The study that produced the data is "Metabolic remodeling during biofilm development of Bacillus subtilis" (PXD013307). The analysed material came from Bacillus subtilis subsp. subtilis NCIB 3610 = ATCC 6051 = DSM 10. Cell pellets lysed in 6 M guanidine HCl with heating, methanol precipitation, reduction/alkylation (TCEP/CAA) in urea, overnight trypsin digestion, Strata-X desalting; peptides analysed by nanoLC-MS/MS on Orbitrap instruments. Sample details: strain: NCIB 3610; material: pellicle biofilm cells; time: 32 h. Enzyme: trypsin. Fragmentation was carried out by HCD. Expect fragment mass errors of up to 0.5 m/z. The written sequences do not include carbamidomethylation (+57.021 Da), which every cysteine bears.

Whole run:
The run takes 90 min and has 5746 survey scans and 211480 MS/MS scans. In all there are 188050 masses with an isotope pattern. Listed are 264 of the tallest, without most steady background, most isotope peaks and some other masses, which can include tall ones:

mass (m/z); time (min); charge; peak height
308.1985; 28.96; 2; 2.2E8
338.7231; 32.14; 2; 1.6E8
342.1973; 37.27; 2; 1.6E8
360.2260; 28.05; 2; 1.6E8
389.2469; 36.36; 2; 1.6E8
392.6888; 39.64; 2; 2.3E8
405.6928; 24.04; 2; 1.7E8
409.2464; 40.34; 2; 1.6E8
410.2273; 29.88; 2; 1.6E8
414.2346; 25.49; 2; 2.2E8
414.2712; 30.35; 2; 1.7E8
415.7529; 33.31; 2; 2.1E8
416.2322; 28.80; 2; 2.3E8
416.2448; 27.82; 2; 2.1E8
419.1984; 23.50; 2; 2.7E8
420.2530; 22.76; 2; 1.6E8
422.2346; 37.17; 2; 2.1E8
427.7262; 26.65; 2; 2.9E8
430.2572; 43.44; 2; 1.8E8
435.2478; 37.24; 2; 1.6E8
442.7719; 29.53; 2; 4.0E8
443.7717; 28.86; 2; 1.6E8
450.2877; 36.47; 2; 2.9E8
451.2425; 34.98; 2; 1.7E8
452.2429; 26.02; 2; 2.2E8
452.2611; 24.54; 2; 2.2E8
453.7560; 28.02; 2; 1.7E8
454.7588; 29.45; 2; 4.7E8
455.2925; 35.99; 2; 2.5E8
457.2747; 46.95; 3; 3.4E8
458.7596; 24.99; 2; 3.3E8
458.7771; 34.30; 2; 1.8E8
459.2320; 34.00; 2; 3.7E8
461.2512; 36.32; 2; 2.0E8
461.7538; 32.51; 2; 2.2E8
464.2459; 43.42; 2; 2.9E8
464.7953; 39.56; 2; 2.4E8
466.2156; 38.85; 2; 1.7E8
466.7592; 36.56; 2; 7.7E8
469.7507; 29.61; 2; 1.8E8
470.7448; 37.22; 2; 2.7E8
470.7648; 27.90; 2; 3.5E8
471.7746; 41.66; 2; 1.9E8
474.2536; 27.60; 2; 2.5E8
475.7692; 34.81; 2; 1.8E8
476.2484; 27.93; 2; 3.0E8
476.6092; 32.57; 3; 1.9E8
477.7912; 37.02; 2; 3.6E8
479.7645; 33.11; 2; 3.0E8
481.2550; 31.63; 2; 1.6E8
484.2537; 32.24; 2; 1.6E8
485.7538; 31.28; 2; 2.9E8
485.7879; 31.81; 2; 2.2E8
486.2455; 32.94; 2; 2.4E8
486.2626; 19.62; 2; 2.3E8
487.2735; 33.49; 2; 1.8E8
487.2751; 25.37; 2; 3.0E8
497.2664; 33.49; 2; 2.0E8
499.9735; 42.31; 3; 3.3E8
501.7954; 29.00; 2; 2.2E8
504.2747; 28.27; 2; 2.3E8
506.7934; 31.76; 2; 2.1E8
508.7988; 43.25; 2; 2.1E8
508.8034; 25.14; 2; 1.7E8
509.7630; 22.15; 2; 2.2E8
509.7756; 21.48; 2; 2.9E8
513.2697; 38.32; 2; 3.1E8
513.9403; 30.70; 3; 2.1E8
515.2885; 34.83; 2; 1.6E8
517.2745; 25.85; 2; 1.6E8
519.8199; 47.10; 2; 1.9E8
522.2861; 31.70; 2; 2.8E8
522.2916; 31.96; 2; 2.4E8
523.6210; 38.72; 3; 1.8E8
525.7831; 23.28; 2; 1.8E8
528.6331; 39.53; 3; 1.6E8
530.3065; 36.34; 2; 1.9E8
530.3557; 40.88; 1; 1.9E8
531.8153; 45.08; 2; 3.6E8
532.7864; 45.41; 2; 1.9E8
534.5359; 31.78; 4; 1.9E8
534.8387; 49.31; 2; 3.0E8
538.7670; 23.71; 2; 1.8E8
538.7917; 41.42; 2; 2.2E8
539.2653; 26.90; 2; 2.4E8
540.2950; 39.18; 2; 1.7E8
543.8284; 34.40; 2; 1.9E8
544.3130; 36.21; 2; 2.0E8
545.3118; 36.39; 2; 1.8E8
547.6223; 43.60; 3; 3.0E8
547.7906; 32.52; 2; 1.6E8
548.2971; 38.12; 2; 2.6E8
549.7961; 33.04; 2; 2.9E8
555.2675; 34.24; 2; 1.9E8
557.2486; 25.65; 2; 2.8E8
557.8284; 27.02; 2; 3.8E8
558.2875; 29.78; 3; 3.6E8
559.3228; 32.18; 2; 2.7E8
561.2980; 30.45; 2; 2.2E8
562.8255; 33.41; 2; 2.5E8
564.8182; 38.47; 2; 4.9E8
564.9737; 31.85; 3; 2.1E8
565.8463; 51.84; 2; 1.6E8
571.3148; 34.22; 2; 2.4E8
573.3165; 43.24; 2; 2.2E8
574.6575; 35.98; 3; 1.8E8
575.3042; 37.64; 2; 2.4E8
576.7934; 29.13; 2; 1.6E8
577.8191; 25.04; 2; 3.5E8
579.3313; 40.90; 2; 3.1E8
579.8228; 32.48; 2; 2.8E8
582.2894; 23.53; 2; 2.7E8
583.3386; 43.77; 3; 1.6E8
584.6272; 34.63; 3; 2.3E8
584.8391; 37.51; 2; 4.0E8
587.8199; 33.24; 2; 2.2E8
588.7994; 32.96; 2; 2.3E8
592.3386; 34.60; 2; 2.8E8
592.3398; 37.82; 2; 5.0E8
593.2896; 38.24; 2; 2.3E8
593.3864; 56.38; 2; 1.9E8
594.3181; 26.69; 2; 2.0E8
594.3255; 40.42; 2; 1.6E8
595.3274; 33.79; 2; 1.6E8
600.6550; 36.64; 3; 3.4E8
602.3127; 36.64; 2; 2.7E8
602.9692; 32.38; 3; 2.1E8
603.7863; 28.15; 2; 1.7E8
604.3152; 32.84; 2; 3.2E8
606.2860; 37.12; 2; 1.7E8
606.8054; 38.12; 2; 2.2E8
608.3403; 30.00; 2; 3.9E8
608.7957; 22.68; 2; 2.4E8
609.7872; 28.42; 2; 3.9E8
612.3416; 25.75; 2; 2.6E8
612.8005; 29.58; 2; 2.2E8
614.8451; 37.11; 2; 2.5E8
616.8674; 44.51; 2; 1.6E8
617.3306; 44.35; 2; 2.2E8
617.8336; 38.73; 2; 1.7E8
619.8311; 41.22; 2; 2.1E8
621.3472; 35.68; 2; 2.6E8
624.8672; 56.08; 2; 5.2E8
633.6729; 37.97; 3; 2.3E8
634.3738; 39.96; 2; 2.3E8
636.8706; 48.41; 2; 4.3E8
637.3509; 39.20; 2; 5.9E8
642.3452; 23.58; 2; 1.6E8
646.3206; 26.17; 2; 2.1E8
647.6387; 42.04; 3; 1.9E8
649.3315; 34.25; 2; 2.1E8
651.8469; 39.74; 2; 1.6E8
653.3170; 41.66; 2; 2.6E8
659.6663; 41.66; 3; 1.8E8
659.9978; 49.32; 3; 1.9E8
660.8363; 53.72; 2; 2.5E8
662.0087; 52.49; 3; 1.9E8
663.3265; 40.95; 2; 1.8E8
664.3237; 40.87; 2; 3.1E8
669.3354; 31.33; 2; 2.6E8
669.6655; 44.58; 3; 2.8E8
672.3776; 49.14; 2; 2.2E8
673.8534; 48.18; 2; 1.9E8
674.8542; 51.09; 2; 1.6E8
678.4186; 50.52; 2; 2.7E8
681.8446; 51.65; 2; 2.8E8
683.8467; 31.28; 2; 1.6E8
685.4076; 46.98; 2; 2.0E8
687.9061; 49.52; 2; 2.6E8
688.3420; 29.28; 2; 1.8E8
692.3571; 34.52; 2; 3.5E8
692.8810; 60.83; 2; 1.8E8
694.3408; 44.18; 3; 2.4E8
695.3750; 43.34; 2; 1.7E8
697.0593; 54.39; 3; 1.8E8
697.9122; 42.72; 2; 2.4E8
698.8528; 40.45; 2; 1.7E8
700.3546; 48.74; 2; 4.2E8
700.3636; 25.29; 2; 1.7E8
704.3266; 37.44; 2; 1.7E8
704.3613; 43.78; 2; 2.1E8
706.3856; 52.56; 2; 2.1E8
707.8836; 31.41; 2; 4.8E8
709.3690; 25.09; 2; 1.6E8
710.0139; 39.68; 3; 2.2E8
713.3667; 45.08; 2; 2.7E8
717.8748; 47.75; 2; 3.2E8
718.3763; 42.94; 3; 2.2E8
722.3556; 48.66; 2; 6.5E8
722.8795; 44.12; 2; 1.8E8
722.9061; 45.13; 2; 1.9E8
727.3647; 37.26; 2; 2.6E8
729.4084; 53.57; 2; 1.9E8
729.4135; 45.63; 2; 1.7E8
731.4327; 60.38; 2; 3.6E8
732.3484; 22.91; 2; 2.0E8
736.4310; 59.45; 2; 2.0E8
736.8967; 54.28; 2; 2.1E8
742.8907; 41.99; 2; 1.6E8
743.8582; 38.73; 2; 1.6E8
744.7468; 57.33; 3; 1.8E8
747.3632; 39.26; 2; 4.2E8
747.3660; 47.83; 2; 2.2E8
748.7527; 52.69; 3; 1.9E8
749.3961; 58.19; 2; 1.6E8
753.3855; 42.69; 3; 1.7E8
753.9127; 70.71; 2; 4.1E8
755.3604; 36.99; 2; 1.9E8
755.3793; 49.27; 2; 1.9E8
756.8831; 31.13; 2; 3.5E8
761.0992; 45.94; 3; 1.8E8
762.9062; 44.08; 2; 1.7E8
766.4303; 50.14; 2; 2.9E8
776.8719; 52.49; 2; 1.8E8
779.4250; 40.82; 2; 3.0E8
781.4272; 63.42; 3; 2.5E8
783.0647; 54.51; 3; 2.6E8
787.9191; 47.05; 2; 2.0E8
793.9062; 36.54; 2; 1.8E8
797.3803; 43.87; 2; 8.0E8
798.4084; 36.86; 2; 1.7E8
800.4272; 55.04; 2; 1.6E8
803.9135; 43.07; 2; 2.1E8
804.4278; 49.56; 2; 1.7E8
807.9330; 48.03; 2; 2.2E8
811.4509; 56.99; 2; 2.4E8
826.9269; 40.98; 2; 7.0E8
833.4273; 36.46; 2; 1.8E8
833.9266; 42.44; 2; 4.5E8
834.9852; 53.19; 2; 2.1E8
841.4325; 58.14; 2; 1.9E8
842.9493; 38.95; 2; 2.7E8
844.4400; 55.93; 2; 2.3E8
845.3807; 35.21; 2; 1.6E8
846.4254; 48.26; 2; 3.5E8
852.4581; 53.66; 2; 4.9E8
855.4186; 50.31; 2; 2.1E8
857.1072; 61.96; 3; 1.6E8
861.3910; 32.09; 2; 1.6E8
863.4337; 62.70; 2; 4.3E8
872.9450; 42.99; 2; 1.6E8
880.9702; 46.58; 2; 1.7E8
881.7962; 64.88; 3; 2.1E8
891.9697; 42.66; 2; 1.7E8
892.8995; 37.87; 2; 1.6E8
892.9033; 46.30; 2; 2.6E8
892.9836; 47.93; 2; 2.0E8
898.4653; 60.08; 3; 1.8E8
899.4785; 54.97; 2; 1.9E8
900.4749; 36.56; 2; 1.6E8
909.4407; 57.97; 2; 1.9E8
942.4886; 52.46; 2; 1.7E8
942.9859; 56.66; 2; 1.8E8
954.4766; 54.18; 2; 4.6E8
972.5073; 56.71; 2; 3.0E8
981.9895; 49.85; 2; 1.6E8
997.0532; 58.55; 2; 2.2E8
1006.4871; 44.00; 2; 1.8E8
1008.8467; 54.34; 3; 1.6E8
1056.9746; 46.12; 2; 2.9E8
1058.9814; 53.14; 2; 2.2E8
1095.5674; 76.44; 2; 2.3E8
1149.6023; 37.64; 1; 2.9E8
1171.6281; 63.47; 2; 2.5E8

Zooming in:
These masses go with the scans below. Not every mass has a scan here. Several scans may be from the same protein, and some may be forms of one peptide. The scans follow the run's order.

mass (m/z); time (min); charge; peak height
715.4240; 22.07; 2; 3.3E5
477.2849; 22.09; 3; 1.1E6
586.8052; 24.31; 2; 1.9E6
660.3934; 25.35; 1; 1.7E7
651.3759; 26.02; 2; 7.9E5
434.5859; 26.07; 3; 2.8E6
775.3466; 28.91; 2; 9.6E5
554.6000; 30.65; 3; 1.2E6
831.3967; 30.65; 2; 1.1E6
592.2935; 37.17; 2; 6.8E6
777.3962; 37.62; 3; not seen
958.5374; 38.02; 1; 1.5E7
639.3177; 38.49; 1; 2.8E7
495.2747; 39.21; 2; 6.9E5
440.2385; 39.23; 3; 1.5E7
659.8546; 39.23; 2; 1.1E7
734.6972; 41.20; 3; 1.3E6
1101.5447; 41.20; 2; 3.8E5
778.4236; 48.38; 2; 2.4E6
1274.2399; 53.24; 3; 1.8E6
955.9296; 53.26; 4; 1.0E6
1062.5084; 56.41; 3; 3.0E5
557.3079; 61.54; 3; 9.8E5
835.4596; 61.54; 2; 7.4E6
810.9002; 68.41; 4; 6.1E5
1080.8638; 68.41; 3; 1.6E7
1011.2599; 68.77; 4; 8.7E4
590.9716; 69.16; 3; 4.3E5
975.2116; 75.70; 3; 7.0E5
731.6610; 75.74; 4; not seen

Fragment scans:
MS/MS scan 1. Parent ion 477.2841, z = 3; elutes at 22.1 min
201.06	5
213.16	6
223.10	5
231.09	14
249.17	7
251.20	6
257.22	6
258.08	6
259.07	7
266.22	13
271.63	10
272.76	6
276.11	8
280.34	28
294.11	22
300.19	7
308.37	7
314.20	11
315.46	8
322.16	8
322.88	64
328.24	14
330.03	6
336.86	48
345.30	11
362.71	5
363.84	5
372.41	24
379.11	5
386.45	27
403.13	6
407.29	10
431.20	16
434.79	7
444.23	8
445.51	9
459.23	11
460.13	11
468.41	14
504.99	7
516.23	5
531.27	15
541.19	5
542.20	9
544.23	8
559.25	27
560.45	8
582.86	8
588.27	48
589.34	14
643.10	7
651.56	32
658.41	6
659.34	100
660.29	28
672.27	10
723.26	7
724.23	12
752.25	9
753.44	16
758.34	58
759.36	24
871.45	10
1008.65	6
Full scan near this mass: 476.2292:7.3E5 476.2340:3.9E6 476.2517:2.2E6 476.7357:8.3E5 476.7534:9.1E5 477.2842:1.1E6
Peaks accounted for: 345.30 [y(3)] | 444.23 [y(4)] | 531.27 [y(5)] | 588.27 [y(6)] | 659.34 [y(7)] | 758.34 [y(8)] | 871.45 [y(9)] | 1008.65 [y(10)] | 504.99 [y(10)++] | 582.86 [y(12)++] | 651.56 [y(13)++] | 559.25 [b(5)] | 280.34 [b(5)++] | 672.27 [b(6)] | 249.17 [b(2)-NH3] | 541.19 [b(5)-H2O] | 542.20 [b(5)-NH3] | 753.44 [b(7)-H2O] | 266.22 [y(5)++ or b(2)] | 336.86 [b(6)++ or y(10)+++] | 386.45 [b(7)++ or b(12)+++] | 560.45 [b(5) M+1] | 589.34 [y(6) M+1] | 660.29 [y(7) M+1] | 759.36 [y(8) M+1]
Peptide matches:
1. KHGVHIVAGSVAVR (firm)

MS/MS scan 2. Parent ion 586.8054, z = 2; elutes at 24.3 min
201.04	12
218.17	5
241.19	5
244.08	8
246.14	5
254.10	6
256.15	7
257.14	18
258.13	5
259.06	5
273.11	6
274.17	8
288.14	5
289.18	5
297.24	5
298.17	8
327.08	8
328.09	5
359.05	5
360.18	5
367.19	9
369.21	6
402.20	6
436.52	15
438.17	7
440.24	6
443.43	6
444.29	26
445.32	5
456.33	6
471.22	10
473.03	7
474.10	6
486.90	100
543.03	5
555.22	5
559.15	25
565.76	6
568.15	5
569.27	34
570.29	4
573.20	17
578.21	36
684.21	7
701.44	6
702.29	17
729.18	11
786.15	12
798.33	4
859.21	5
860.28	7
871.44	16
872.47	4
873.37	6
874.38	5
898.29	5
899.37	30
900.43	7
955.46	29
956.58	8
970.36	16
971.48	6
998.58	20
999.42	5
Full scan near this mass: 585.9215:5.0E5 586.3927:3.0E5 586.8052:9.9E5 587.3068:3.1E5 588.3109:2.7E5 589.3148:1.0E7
Peaks accounted for: 274.17 [y(2)] | 444.29 [y(4)] | 573.20 [y(5)] | 702.29 [y(6)] | 486.90 [y(9)++] | 201.04 [b(2)] | 471.22 [b(5)] | 729.18 [b(7)] | 786.15 [b(8)] | 899.37 [b(9)] | 998.58 [b(10)] | 256.15 [y(2)-H2O] | 257.14 [y(2)-NH3] | 369.21 [y(3)-H2O] | 555.22 [y(5)-H2O] | 955.46 [y(9)-NH3] | 578.21 [precursor-H2O++] | 445.32 [y(4) M+1] | 900.43 [b(9) M+1] | 956.58 [y(9)-NH3 M+1] | 999.42 [b(10) M+1]
Peptide matches:
1. AEGGREEGIVR (fair)
2. AEGGREEGLVR (speculative)
These differ only by I and L, which have the same mass.

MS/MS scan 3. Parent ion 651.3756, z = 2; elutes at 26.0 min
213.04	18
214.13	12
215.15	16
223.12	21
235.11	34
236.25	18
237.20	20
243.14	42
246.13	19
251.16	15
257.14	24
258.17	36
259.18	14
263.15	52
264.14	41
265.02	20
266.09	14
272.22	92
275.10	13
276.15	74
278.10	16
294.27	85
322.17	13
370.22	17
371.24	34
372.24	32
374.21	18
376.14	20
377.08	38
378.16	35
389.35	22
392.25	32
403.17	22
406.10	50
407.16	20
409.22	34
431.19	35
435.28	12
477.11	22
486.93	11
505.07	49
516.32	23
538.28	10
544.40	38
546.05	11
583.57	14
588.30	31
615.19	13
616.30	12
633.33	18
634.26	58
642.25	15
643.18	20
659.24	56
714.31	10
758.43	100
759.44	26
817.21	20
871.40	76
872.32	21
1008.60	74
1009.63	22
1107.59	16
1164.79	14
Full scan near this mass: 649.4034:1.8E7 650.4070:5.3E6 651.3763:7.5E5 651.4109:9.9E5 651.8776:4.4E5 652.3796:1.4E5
Compared with scan 1, this peptide measures about 128.09 Da lighter. The peaks in common include that scan's y(6), y(7), y(8), y(9), y(10) and y(10)++. Shifted by that mass: that scan's b(5) to 431.19 (b(4) here), b(6) to 544.40 (b(5) here).
Peaks accounted for: 588.30 [y(6)] | 659.24 [y(7)] | 758.43 [y(8)] | 871.40 [y(9)] | 1008.60 [y(10)] | 505.07 [y(10)++] | 1107.59 [y(11)] | 1164.79 [y(12)] | 294.27 [b(3)] | 431.19 [b(4)] | 544.40 [b(5)] | 714.31 [b(7)] | 257.14 [y(2)-NH3] | 276.15 [b(3)-H2O] | 403.17 [a(4)] | 516.32 [a(5)] | 759.44 [y(8) M+1] | 872.32 [y(9) M+1] | 1009.63 [y(10) M+1]
Peptide matches:
1. HGVHIVAGSVAVR (firm)

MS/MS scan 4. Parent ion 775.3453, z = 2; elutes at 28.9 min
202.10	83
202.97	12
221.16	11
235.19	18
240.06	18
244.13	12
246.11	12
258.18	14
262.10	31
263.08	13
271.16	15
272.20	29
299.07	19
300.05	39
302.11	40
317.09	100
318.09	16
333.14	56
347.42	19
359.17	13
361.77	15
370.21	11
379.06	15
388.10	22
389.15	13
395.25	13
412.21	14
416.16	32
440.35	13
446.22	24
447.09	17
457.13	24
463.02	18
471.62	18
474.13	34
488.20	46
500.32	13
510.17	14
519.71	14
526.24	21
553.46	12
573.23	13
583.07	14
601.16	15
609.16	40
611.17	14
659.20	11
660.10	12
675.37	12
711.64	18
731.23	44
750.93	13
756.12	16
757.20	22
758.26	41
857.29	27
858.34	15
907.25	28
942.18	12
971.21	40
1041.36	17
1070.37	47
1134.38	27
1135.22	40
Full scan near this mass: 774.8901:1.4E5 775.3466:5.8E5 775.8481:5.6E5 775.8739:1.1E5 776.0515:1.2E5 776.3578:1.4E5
Peaks accounted for: 262.10 [y(2)] | 333.14 [y(3)] | 446.22 [y(4)] | 609.16 [y(5)] | 857.29 [y(7)] | 1134.38 [y(9)] | 202.10 [b(2)] | 317.09 [b(3)] | 416.16 [b(4)] | 244.13 [y(2)-H2O] | 299.07 [b(3)-H2O] | 300.05 [b(3)-NH3] | 388.10 [a(4)] | 858.34 [y(7) M+1]
Peptide matches:
1. NSDVYNTM(ox)YIADK (firm)

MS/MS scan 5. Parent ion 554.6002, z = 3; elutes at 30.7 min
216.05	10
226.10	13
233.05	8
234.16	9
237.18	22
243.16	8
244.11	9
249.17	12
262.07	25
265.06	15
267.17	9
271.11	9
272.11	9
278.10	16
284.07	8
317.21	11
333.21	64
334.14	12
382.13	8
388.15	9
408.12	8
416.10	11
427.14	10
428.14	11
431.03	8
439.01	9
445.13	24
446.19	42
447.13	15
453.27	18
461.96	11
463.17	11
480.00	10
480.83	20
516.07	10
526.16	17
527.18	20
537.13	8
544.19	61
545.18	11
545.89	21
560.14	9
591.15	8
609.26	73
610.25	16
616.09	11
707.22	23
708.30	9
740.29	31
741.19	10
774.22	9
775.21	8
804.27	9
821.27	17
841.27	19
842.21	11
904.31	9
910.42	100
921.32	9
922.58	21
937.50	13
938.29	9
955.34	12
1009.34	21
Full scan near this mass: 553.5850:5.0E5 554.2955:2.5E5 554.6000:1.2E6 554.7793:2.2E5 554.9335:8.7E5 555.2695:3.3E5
Compared with scan 4, the neutral mass is about 112.10 Da heavier. Recurring here: scan 4's y(2), y(3), y(4) and y(5).
Peaks accounted for: 262.07 [y(2)] | 333.21 [y(3)] | 446.19 [y(4)] | 609.26 [y(5)] | 740.29 [y(6)] | 841.27 [y(7)] | 955.34 [y(8)] | 243.16 [b(2)] | 445.13 [b(4)] | 544.19 [b(5)] | 707.22 [b(6)] | 821.27 [b(7)] | 244.11 [y(2)-H2O] | 226.10 [b(2)-NH3] | 427.14 [b(4)-H2O] | 526.16 [b(5)-H2O] | 904.31 [b(8)-H2O] | 428.14 [b(4)-NH3 or y(4)-H2O] | 527.18 [b(9)++ or b(5)-NH3] | 447.13 [y(4) M+1] | 545.18 [b(5) M+1] | 610.25 [y(5) M+1] | 708.30 [b(6) M+1] | 741.19 [y(6) M+1] | 842.21 [y(7) M+1]
Peptide matches:
1. KNSDVYNTMYIADK (firm)

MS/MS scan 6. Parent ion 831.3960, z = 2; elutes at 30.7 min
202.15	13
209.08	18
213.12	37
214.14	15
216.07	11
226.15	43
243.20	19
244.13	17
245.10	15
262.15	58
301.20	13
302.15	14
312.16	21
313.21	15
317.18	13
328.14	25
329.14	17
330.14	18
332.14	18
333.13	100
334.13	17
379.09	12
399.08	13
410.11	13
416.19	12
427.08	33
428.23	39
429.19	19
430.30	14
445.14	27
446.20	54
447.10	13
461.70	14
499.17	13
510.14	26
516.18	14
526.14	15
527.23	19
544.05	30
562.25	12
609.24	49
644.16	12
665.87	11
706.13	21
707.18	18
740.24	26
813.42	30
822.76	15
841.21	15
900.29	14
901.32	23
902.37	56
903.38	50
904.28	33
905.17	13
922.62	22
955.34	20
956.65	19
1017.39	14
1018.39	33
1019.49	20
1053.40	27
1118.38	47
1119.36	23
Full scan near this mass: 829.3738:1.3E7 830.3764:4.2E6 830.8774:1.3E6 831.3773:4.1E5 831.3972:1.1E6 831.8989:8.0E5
Same neutral mass as scan 5, in a different charge state and at about the same time. Recurring here: that scan's b(4), y(2), y(3), y(4), y(5), y(6), y(7) and y(8).
Peaks accounted for: 262.15 [y(2)] | 333.13 [y(3)] | 446.20 [y(4)] | 609.24 [y(5)] | 740.24 [y(6)] | 841.21 [y(7)] | 955.34 [y(8)] | 1118.38 [y(9)] | 243.20 [b(2)] | 330.14 [b(3)] | 445.14 [b(4)] | 1053.40 [b(9)] | 226.15 [b(2)-NH3] | 312.16 [b(3)-H2O] | 427.08 [b(4)-H2O] | 526.14 [b(5)-H2O] | 527.23 [b(5)-NH3] | 302.15 [a(3)] | 516.18 [a(5)] | 428.23 [y(4)-H2O or b(4)-NH3] | 447.10 [y(4) M+1] | 1119.36 [y(9) M+1]
Peptide matches:
1. KNSDVYNTMYIADK (firm)

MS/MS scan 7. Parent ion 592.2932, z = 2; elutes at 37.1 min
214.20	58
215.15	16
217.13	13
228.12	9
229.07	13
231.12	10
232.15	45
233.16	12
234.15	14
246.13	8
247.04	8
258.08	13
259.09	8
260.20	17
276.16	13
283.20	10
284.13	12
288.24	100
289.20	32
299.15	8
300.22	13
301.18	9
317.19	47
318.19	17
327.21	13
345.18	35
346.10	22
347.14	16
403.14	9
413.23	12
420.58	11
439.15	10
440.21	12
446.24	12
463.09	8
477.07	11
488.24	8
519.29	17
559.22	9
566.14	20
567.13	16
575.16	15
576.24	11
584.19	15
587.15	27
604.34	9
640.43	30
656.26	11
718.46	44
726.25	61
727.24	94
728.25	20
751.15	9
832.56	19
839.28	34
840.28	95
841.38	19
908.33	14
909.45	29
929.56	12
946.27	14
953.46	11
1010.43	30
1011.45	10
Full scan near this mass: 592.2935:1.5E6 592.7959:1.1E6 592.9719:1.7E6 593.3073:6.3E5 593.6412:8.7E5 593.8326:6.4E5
Peaks accounted for: 288.24 [y(2)] | 403.14 [y(3)] | 566.14 [y(4)] | 726.25 [y(5)] | 839.28 [y(6)] | 232.15 [b(3)] | 345.18 [b(4)] | 214.20 [b(3)-H2O] | 327.21 [b(4)-H2O] | 440.21 [b(5)-H2O] | 317.19 [a(4)]
Peptide matches:
1. SSGLICYDIR (firm)

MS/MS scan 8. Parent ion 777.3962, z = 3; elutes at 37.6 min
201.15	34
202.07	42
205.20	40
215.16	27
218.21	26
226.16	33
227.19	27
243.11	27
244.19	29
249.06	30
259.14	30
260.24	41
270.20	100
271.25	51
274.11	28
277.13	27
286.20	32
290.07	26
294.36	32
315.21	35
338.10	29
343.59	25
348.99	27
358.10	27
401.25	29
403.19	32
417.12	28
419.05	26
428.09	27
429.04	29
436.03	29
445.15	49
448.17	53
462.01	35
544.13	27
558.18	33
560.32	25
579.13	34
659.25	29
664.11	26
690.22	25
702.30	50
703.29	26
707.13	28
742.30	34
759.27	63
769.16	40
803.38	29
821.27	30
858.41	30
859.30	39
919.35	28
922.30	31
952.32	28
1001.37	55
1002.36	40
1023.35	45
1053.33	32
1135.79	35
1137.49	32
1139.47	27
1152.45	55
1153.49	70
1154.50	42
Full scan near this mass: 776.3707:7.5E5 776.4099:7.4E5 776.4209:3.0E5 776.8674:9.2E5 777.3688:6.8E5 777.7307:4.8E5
Against scan 5, this peptide measures about 668.39 Da heavier. The peaks in common include that scan's b(4), b(5), b(6) and b(7). Shifted by that mass: scan 5's y(3) to 1001.37 (y(9) here).
Peaks accounted for: 260.24 [y(2)] | 558.18 [y(5)] | 1001.37 [y(9)] | 445.15 [b(4)] | 544.13 [b(5)] | 707.13 [b(6)] | 821.27 [b(7)] | 922.30 [b(8)] | 1053.33 [b(9)] | 428.09 [b(4)-NH3] | 690.22 [b(6)-NH3] | 215.16 [a(2)] | 417.12 [a(4)] | 243.11 [b(2) or y(2)-NH3] | 803.38 [y(14)-H2O++ or b(7)-H2O] | 1002.36 [y(9) M+1]
Peptide matches:
1. KNSDVYNTMYIADKEGQIIK (firm)

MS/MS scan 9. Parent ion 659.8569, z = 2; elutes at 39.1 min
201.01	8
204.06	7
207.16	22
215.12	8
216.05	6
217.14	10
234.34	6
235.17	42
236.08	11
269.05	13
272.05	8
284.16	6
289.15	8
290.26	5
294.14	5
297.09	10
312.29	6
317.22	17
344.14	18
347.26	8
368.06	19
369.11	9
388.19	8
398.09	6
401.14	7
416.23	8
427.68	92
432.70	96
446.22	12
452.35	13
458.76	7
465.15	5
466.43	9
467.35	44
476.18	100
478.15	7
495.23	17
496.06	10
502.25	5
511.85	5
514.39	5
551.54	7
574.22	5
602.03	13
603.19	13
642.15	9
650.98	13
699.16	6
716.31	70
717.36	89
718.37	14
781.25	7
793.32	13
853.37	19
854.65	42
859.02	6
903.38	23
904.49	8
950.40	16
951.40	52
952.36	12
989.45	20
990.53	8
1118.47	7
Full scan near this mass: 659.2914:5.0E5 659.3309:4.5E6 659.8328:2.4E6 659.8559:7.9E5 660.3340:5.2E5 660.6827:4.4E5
Peaks accounted for: 416.23 [y(3)] | 793.32 [y(6)] | 989.45 [y(8)] | 495.23 [y(8)++] | 217.14 [b(2)] | 903.38 [b(8)] | 514.39 [y(4)-NH3] | 312.29 [b(3)-H2O] | 650.98 [precursor-H2O++] | 904.49 [b(8) M+1] | 990.53 [y(8) M+1]
Peptide matches:
1. ESIPVFDDIRK (good)

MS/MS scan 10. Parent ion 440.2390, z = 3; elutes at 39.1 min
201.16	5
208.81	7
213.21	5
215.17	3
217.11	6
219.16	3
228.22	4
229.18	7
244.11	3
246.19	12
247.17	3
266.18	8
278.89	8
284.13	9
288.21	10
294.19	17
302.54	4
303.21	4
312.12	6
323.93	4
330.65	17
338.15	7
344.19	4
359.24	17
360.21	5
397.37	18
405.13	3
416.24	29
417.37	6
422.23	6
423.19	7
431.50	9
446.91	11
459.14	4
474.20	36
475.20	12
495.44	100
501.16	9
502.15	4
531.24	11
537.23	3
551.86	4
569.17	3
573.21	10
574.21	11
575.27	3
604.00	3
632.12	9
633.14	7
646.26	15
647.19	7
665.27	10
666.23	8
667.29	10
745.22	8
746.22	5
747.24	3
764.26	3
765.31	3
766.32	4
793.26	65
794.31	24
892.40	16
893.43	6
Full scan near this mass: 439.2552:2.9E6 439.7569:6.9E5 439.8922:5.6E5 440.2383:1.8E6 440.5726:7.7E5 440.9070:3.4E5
The same neutral mass as scan 9, in a different charge state and at about the same time. The peaks in common include scan 9's b(2), y(3), y(6) and y(8)++.
Peaks accounted for: 303.21 [y(2)] | 416.24 [y(3)] | 531.24 [y(4)] | 646.26 [y(5)] | 793.26 [y(6)] | 892.40 [y(7)] | 446.91 [y(7)++] | 495.44 [y(8)++] | 330.65 [y(8)+++] | 551.86 [y(9)++] | 217.11 [b(2)] | 312.12 [b(3)-H2O] | 397.37 [y(6)++ or y(10)+++] | 417.37 [y(3) M+1] | 647.19 [y(5) M+1] | 794.31 [y(6) M+1] | 893.43 [y(7) M+1]
Peptide matches:
1. ESIPVFDDIRK (firm)

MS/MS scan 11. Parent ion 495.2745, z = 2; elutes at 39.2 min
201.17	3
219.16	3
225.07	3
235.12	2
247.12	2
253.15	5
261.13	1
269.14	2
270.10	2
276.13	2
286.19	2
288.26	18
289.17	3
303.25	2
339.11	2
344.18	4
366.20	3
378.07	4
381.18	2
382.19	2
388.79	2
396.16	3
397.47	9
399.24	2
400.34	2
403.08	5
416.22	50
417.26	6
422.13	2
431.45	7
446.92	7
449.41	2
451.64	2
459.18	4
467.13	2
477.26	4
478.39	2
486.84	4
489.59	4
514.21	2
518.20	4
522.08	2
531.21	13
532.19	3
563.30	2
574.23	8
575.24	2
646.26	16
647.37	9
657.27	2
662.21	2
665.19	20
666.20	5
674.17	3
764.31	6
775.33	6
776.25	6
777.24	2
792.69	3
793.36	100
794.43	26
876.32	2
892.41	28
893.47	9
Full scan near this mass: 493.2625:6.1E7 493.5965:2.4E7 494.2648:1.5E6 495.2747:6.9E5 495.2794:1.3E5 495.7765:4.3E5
Compared with scan 10, this peptide measures about 329.16 Da lighter. The two peak together, so the shorter may have broken off the longer in the ion source. Recurring here: that scan's y(2), y(3), y(4), y(5), y(6) and y(7).
Peaks accounted for: 303.25 [y(2)] | 416.22 [y(3)] | 531.21 [y(4)] | 646.26 [y(5)] | 793.36 [y(6)] | 397.47 [y(6)++] | 892.41 [y(7)] | 344.18 [b(3)] | 459.18 [b(4)] | 574.23 [b(5)] | 399.24 [y(3)-NH3] | 775.33 [y(6)-H2O] | 776.25 [y(6)-NH3] | 417.26 [y(3) M+1] | 532.19 [y(4) M+1] | 575.24 [b(5) M+1] | 647.37 [y(5) M+1] | 777.24 [y(6)-NH3 M+1] | 794.43 [y(6) M+1] | 893.47 [y(7) M+1]
Peptide matches:
1. PVFDDIRK (firm)

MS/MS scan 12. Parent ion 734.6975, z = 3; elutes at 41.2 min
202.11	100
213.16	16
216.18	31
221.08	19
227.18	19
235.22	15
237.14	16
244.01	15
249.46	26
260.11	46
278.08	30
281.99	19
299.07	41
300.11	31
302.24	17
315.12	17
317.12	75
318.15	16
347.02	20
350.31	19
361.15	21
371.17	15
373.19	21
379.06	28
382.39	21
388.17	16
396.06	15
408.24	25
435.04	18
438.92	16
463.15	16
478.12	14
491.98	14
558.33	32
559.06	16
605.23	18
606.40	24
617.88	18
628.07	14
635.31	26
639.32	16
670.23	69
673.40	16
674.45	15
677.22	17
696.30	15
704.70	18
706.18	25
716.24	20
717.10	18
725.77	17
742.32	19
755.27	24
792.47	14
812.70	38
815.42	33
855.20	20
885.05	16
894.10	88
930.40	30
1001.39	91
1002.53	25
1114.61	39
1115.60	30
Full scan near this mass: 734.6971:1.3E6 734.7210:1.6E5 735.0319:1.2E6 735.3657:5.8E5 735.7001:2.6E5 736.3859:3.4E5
Compared with scan 8, the neutral mass is about 128.10 Da lighter. Recurring here: that scan's y(2) and y(5). Shifted by that mass: that scan's b(4) to 317.12 (b(3) here).
Peaks accounted for: 260.11 [y(2)] | 373.19 [y(3)] | 558.33 [y(5)] | 815.42 [y(7)] | 408.24 [y(7)++] | 930.40 [y(8)] | 1114.61 [y(10)] | 639.32 [y(11)++] | 755.27 [y(13)++] | 812.70 [y(14)++] | 894.10 [y(15)++] | 202.11 [b(2)] | 317.12 [b(3)] | 299.07 [b(3)-H2O] | 1001.39 [y(17)++ or y(9)] | 1115.60 [y(10) M+1]
Peptide matches:
1. NSDVYNTMYIADKEGQIIK (firm)

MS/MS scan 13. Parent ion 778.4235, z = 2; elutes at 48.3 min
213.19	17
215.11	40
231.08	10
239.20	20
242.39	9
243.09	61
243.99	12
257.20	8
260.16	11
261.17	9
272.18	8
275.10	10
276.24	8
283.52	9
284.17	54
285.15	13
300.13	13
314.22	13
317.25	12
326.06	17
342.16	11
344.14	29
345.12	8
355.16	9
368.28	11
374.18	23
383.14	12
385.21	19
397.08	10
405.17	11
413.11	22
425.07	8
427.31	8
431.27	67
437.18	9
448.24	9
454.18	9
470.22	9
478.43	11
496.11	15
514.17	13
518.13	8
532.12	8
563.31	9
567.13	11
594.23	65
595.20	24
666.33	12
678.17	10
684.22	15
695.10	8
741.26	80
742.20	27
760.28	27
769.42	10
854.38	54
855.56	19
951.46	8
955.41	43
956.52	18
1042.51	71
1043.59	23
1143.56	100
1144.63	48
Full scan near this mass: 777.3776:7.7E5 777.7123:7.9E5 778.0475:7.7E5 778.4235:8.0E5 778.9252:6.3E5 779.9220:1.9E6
Peaks accounted for: 260.16 [y(2)] | 317.25 [y(3)] | 374.18 [y(4)] | 431.27 [y(5)] | 594.23 [y(6)] | 741.26 [y(7)] | 854.38 [y(8)] | 955.41 [y(9)] | 478.43 [y(9)++] | 1042.51 [y(10)] | 1143.56 [y(11)] | 284.17 [b(3)] | 413.11 [b(4)] | 514.17 [b(5)] | 243.09 [y(2)-NH3] | 300.13 [y(3)-NH3] | 385.21 [a(4)] | 684.22 [b(7)-H2O or y(13)-H2O++] | 769.42 [precursor-H2O++] | 595.20 [y(6) M+1] | 742.20 [y(7) M+1] | 855.56 [y(8) M+1] | 956.52 [y(9) M+1] | 1043.59 [y(10) M+1] | 1144.63 [y(11) M+1]
Peptide matches:
1. AVLETSTLFYGGGIK (firm)

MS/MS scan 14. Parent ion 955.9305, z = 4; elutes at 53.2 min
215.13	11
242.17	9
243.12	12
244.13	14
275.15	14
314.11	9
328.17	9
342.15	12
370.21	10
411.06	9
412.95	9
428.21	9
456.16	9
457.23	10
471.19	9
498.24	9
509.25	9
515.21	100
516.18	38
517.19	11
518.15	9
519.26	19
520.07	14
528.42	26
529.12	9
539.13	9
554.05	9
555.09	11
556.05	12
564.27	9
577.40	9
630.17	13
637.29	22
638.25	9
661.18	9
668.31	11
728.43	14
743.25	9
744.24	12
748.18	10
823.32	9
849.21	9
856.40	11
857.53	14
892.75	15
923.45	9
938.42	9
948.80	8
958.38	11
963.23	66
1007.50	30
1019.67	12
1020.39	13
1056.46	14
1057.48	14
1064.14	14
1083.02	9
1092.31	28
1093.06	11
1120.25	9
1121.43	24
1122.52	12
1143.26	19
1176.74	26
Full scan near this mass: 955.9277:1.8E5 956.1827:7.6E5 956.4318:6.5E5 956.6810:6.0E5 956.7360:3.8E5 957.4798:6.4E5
Peaks accounted for: 515.21 [y(4)] | 630.17 [y(5)] | 743.25 [y(6)] | 856.40 [y(7)] | 1056.46 [y(9)] | 1019.67 [y(18)++] | 314.11 [b(3)] | 428.21 [b(4)] | 556.05 [b(5)] | 411.06 [b(4)-NH3] | 539.13 [b(5)-NH3] | 516.18 [y(4) M+1]
Peptide matches:
1. AIENQCFVAACNCTGSNPDNEFAGHSLIIDPWGR (good)

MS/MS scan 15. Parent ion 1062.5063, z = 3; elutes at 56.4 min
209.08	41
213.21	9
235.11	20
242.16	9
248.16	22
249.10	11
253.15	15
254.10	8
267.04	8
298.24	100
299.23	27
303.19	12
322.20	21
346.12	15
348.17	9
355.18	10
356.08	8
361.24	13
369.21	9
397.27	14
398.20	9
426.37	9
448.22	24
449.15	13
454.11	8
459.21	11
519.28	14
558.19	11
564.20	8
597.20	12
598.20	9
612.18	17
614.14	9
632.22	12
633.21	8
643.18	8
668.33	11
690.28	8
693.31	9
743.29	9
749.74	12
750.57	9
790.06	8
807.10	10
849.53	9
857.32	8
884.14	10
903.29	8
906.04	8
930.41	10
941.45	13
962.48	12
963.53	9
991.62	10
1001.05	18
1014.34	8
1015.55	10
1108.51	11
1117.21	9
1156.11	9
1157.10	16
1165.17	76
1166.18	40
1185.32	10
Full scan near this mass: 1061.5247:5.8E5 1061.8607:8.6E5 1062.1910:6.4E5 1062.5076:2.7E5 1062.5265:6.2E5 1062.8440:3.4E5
Peaks accounted for: 303.19 [y(3)] | 209.08 [b(2)] | 322.20 [b(3)] | 235.11 [b(4)++] | 597.20 [b(5)] | 668.33 [b(11)++] | 693.31 [b(6)-NH3]
Peptide matches:
1. AHLFQLMDEHLYLSAGSEDGYFELDGVK with an M+1 precursor (good)

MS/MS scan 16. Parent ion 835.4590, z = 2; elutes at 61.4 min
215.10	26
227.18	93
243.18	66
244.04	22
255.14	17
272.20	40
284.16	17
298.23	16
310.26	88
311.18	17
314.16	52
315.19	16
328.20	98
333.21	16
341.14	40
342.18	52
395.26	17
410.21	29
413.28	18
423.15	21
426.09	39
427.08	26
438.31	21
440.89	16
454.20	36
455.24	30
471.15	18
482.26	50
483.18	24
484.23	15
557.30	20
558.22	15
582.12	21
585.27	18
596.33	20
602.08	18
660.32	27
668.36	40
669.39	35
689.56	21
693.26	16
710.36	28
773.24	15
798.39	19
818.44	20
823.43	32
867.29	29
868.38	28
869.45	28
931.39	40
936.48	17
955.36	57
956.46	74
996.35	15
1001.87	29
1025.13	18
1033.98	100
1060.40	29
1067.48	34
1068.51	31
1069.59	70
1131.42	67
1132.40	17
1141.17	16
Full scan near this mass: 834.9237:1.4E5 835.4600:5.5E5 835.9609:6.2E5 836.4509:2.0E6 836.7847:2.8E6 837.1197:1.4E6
Peaks accounted for: 272.20 [y(2)] | 482.26 [y(4)] | 668.36 [y(5)] | 955.36 [y(8)] | 243.18 [b(3)] | 342.18 [b(4)] | 255.14 [y(2)-NH3] | 585.27 [b(6)-NH3] | 215.10 [a(3)] | 314.16 [a(4)]
Peptide matches:
1. GANVLFISAEWPLPR (firm)

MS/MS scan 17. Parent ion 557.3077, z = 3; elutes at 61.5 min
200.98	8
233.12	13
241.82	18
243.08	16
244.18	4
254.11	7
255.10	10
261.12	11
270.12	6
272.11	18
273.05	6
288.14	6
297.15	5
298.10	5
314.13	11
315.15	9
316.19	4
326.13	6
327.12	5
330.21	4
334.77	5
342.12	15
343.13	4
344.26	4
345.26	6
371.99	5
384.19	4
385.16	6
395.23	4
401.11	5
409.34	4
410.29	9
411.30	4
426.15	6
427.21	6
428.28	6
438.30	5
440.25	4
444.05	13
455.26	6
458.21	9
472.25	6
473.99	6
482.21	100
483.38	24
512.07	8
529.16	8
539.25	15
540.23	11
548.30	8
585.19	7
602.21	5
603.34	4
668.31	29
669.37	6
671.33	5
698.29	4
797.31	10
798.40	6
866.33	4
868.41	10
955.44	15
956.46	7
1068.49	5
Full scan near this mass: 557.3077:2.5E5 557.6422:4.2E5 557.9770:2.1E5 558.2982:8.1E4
The same neutral mass as scan 16, at another charge and at about the same time. The peaks in common include that scan's b(3), b(4), y(2), y(4), y(5) and y(8).
Peaks accounted for: 272.11 [y(2)] | 385.16 [y(3)] | 482.21 [y(4)] | 241.82 [y(4)++] | 668.31 [y(5)] | 797.31 [y(6)] | 868.41 [y(7)] | 955.44 [y(8)] | 1068.49 [y(9)] | 243.08 [b(3)] | 342.12 [b(4)] | 455.26 [b(5)] | 602.21 [b(6)] | 254.11 [y(2)-H2O] | 255.10 [y(2)-NH3] | 698.29 [b(7)-NH3] | 314.13 [a(4)] | 427.21 [a(5)] | 483.38 [y(4) M+1] | 669.37 [y(5) M+1] | 798.40 [y(6) M+1] | 956.46 [y(8) M+1]
Peptide matches:
1. GANVLFISAEWPLPR (firm)

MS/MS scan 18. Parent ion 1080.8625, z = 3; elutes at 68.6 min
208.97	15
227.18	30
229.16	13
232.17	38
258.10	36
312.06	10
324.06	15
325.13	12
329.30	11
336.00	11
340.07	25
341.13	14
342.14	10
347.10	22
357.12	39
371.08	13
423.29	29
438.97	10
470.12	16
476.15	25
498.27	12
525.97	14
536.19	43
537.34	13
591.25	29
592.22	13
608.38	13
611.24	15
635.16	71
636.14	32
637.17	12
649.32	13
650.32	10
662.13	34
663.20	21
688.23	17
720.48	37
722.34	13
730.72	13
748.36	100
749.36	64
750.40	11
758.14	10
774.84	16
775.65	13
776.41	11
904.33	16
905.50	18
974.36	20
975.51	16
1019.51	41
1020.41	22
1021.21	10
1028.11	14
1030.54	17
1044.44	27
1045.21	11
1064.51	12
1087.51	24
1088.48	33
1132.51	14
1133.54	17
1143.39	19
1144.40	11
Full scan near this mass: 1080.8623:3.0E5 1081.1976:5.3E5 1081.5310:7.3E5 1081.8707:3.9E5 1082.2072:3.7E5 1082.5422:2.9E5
Peaks accounted for: 232.17 [y(2)] | 347.10 [y(3)] | 476.15 [y(4)] | 591.25 [y(5)] | 662.13 [y(6)] | 904.33 [y(8)] | 1019.51 [y(9)] | 1132.51 [y(10)] | 208.97 [b(2)] | 324.06 [b(3)] | 536.19 [b(5)] | 635.16 [b(6)] | 748.36 [b(7)] | 974.36 [b(9)] | 1087.51 [b(10)] | 423.29 [b(8)++ or b(4)] | 537.34 [b(5) M+1] | 592.22 [y(5) M+1] | 636.14 [b(6) M+1] | 1020.41 [y(9) M+1]
Peptide matches:
1. HADVLVLPELWTTGYDLANLDELADEDGR (firm)

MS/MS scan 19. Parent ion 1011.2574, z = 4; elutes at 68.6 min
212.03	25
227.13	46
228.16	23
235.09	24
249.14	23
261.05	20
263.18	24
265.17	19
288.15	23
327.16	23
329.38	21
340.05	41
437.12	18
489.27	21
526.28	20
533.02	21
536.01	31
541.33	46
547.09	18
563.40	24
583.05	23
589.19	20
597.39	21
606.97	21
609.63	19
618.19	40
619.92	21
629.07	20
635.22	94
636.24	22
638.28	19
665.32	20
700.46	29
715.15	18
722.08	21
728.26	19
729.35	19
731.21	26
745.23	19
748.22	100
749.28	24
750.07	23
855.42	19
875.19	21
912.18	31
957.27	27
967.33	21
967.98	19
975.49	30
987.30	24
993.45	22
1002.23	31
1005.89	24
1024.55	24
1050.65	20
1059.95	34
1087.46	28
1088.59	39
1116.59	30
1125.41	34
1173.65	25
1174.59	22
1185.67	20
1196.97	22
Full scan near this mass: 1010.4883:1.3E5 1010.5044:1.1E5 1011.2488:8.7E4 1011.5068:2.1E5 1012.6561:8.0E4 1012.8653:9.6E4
Peaks accounted for: none made
Peptide matches: none found

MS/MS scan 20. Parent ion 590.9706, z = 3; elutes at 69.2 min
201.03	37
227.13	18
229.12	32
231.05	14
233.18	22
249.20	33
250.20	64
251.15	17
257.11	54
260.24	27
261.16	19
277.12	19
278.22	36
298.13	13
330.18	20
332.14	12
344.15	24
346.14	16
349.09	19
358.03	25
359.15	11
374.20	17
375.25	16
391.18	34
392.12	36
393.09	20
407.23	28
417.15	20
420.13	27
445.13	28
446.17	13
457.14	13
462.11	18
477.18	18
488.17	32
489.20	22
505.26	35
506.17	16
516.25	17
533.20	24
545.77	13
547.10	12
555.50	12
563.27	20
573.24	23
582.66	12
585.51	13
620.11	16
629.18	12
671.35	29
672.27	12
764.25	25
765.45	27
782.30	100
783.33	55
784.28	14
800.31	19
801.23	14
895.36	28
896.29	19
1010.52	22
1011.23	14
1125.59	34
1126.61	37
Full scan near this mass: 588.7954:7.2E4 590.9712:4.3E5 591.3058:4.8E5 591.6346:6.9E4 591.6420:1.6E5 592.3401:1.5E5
Peaks accounted for: none made
Peptide matches: no reliable match

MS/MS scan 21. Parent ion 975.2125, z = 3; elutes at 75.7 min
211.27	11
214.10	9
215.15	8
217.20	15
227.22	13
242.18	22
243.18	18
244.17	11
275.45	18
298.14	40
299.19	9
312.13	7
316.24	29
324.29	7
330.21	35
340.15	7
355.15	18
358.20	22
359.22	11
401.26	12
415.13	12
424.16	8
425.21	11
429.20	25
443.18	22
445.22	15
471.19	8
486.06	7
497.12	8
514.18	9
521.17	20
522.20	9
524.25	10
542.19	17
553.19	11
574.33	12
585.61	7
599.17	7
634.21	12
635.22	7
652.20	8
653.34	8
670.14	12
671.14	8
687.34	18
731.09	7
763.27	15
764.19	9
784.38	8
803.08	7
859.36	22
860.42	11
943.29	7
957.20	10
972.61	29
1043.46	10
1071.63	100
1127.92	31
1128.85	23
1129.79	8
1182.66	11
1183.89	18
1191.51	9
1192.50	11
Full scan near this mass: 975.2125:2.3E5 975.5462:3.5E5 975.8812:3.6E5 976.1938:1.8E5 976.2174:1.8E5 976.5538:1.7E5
Peaks accounted for: 445.22 [y(4)] | 574.33 [y(5)] | 687.34 [y(6)] | 859.36 [y(8)] | 972.61 [y(9)] | 1071.63 [y(10)] | 1127.92 [y(20)++] | 1191.51 [y(21)++] | 316.24 [b(3)] | 429.20 [b(4)] | 542.19 [b(5)] | 784.38 [y(7)-H2O] | 298.14 [b(3)-H2O] | 524.25 [b(5)-H2O] | 653.34 [b(6)-NH3] | 860.42 [y(8) M+1]
Peptide matches:
1. VSELLQLPIFYLEYSGVLGDIEAVKK (firm)

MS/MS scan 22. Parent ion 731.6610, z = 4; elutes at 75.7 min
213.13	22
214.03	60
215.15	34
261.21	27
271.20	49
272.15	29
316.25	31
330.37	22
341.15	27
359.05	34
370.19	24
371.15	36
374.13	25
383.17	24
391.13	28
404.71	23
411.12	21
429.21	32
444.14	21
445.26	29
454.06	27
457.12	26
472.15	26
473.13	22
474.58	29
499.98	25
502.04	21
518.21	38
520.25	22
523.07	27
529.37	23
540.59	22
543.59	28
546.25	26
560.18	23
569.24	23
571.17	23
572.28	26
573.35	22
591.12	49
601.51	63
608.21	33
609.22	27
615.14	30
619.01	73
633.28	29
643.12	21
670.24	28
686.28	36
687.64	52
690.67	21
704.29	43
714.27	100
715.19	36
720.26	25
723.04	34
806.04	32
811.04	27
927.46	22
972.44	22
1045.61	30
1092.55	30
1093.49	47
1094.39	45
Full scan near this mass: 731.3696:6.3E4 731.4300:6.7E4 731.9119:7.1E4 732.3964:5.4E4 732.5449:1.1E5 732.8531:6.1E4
The same neutral mass as scan 21, at another charge and at about the same time. Recurring here: scan 21's b(3), b(4), y(4), y(6) and y(9).
Peaks accounted for: 374.13 [y(3)] | 445.26 [y(4)] | 687.64 [y(6)] | 972.44 [y(9)] | 811.04 [y(15)++] | 316.25 [b(3)] | 429.21 [b(4)] | 927.46 [b(16)++]
Peptide matches:
1. VSELLQLPIFYLEYSGVLGDIEAVKK (good)

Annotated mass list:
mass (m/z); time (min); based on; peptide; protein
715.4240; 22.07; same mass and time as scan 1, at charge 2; KHGVHIVAGSVAVR; mtnU
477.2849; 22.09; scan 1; KHGVHIVAGSVAVR; mtnU
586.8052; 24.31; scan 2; AEGGREEGIVR (I or L uncertain); mtnU
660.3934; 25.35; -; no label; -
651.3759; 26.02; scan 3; HGVHIVAGSVAVR; mtnU
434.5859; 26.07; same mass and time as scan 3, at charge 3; HGVHIVAGSVAVR; mtnU
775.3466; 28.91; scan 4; NSDVYNTM(ox)YIADK; mtnU
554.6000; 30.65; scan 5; KNSDVYNTMYIADK; mtnU
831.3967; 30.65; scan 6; KNSDVYNTMYIADK; mtnU
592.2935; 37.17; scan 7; SSGLICYDIR; mtnU
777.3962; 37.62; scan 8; KNSDVYNTMYIADKEGQIIK; mtnU
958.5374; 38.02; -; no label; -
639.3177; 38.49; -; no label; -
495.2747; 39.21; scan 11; PVFDDIRK; mtnU
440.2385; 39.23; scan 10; ESIPVFDDIRK; mtnU
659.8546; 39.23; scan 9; ESIPVFDDIRK; mtnU
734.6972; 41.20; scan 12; NSDVYNTMYIADKEGQIIK; mtnU
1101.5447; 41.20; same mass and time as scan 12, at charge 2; NSDVYNTMYIADKEGQIIK; mtnU
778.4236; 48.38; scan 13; AVLETSTLFYGGGIK; pcrB
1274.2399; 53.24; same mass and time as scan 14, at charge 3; AIENQCFVAACNCTGSNPDNEFAGHSLIIDPWGR; mtnU
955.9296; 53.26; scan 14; AIENQCFVAACNCTGSNPDNEFAGHSLIIDPWGR; mtnU
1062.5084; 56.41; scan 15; AHLFQLMDEHLYLSAGSEDGYFELDGVK with an M+1 precursor; mtnU
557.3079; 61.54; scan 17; GANVLFISAEWPLPR; mtnU
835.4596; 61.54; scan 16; GANVLFISAEWPLPR; mtnU
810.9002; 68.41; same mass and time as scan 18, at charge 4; HADVLVLPELWTTGYDLANLDELADEDGR; mtnU
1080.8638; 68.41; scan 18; HADVLVLPELWTTGYDLANLDELADEDGR; mtnU
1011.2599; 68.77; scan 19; no label; -
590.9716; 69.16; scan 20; no label; -
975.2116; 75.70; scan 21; VSELLQLPIFYLEYSGVLGDIEAVKK; pcrB
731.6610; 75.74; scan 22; VSELLQLPIFYLEYSGVLGDIEAVKK; pcrB

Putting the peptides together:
- Scans 1, 2, 3, 4, 5, 6, 7, 8, 9, 10, 11, 12, 14, 15, 16, 17 and 18: 14 peptides of 2-oxoglutaramate amidase (mtnU, O31664). These scans cover residues 34-62, 74-107, 112-149, 161-175, 187-220, 223-233 and 246-256 of its 259 residues.
- Scans 13, 21 and 22: 2 peptides of Heptaprenylglyceryl phosphate synthase (pcrB, O34790). These scans cover residues 148-173 and 176-190 of its 228 residues.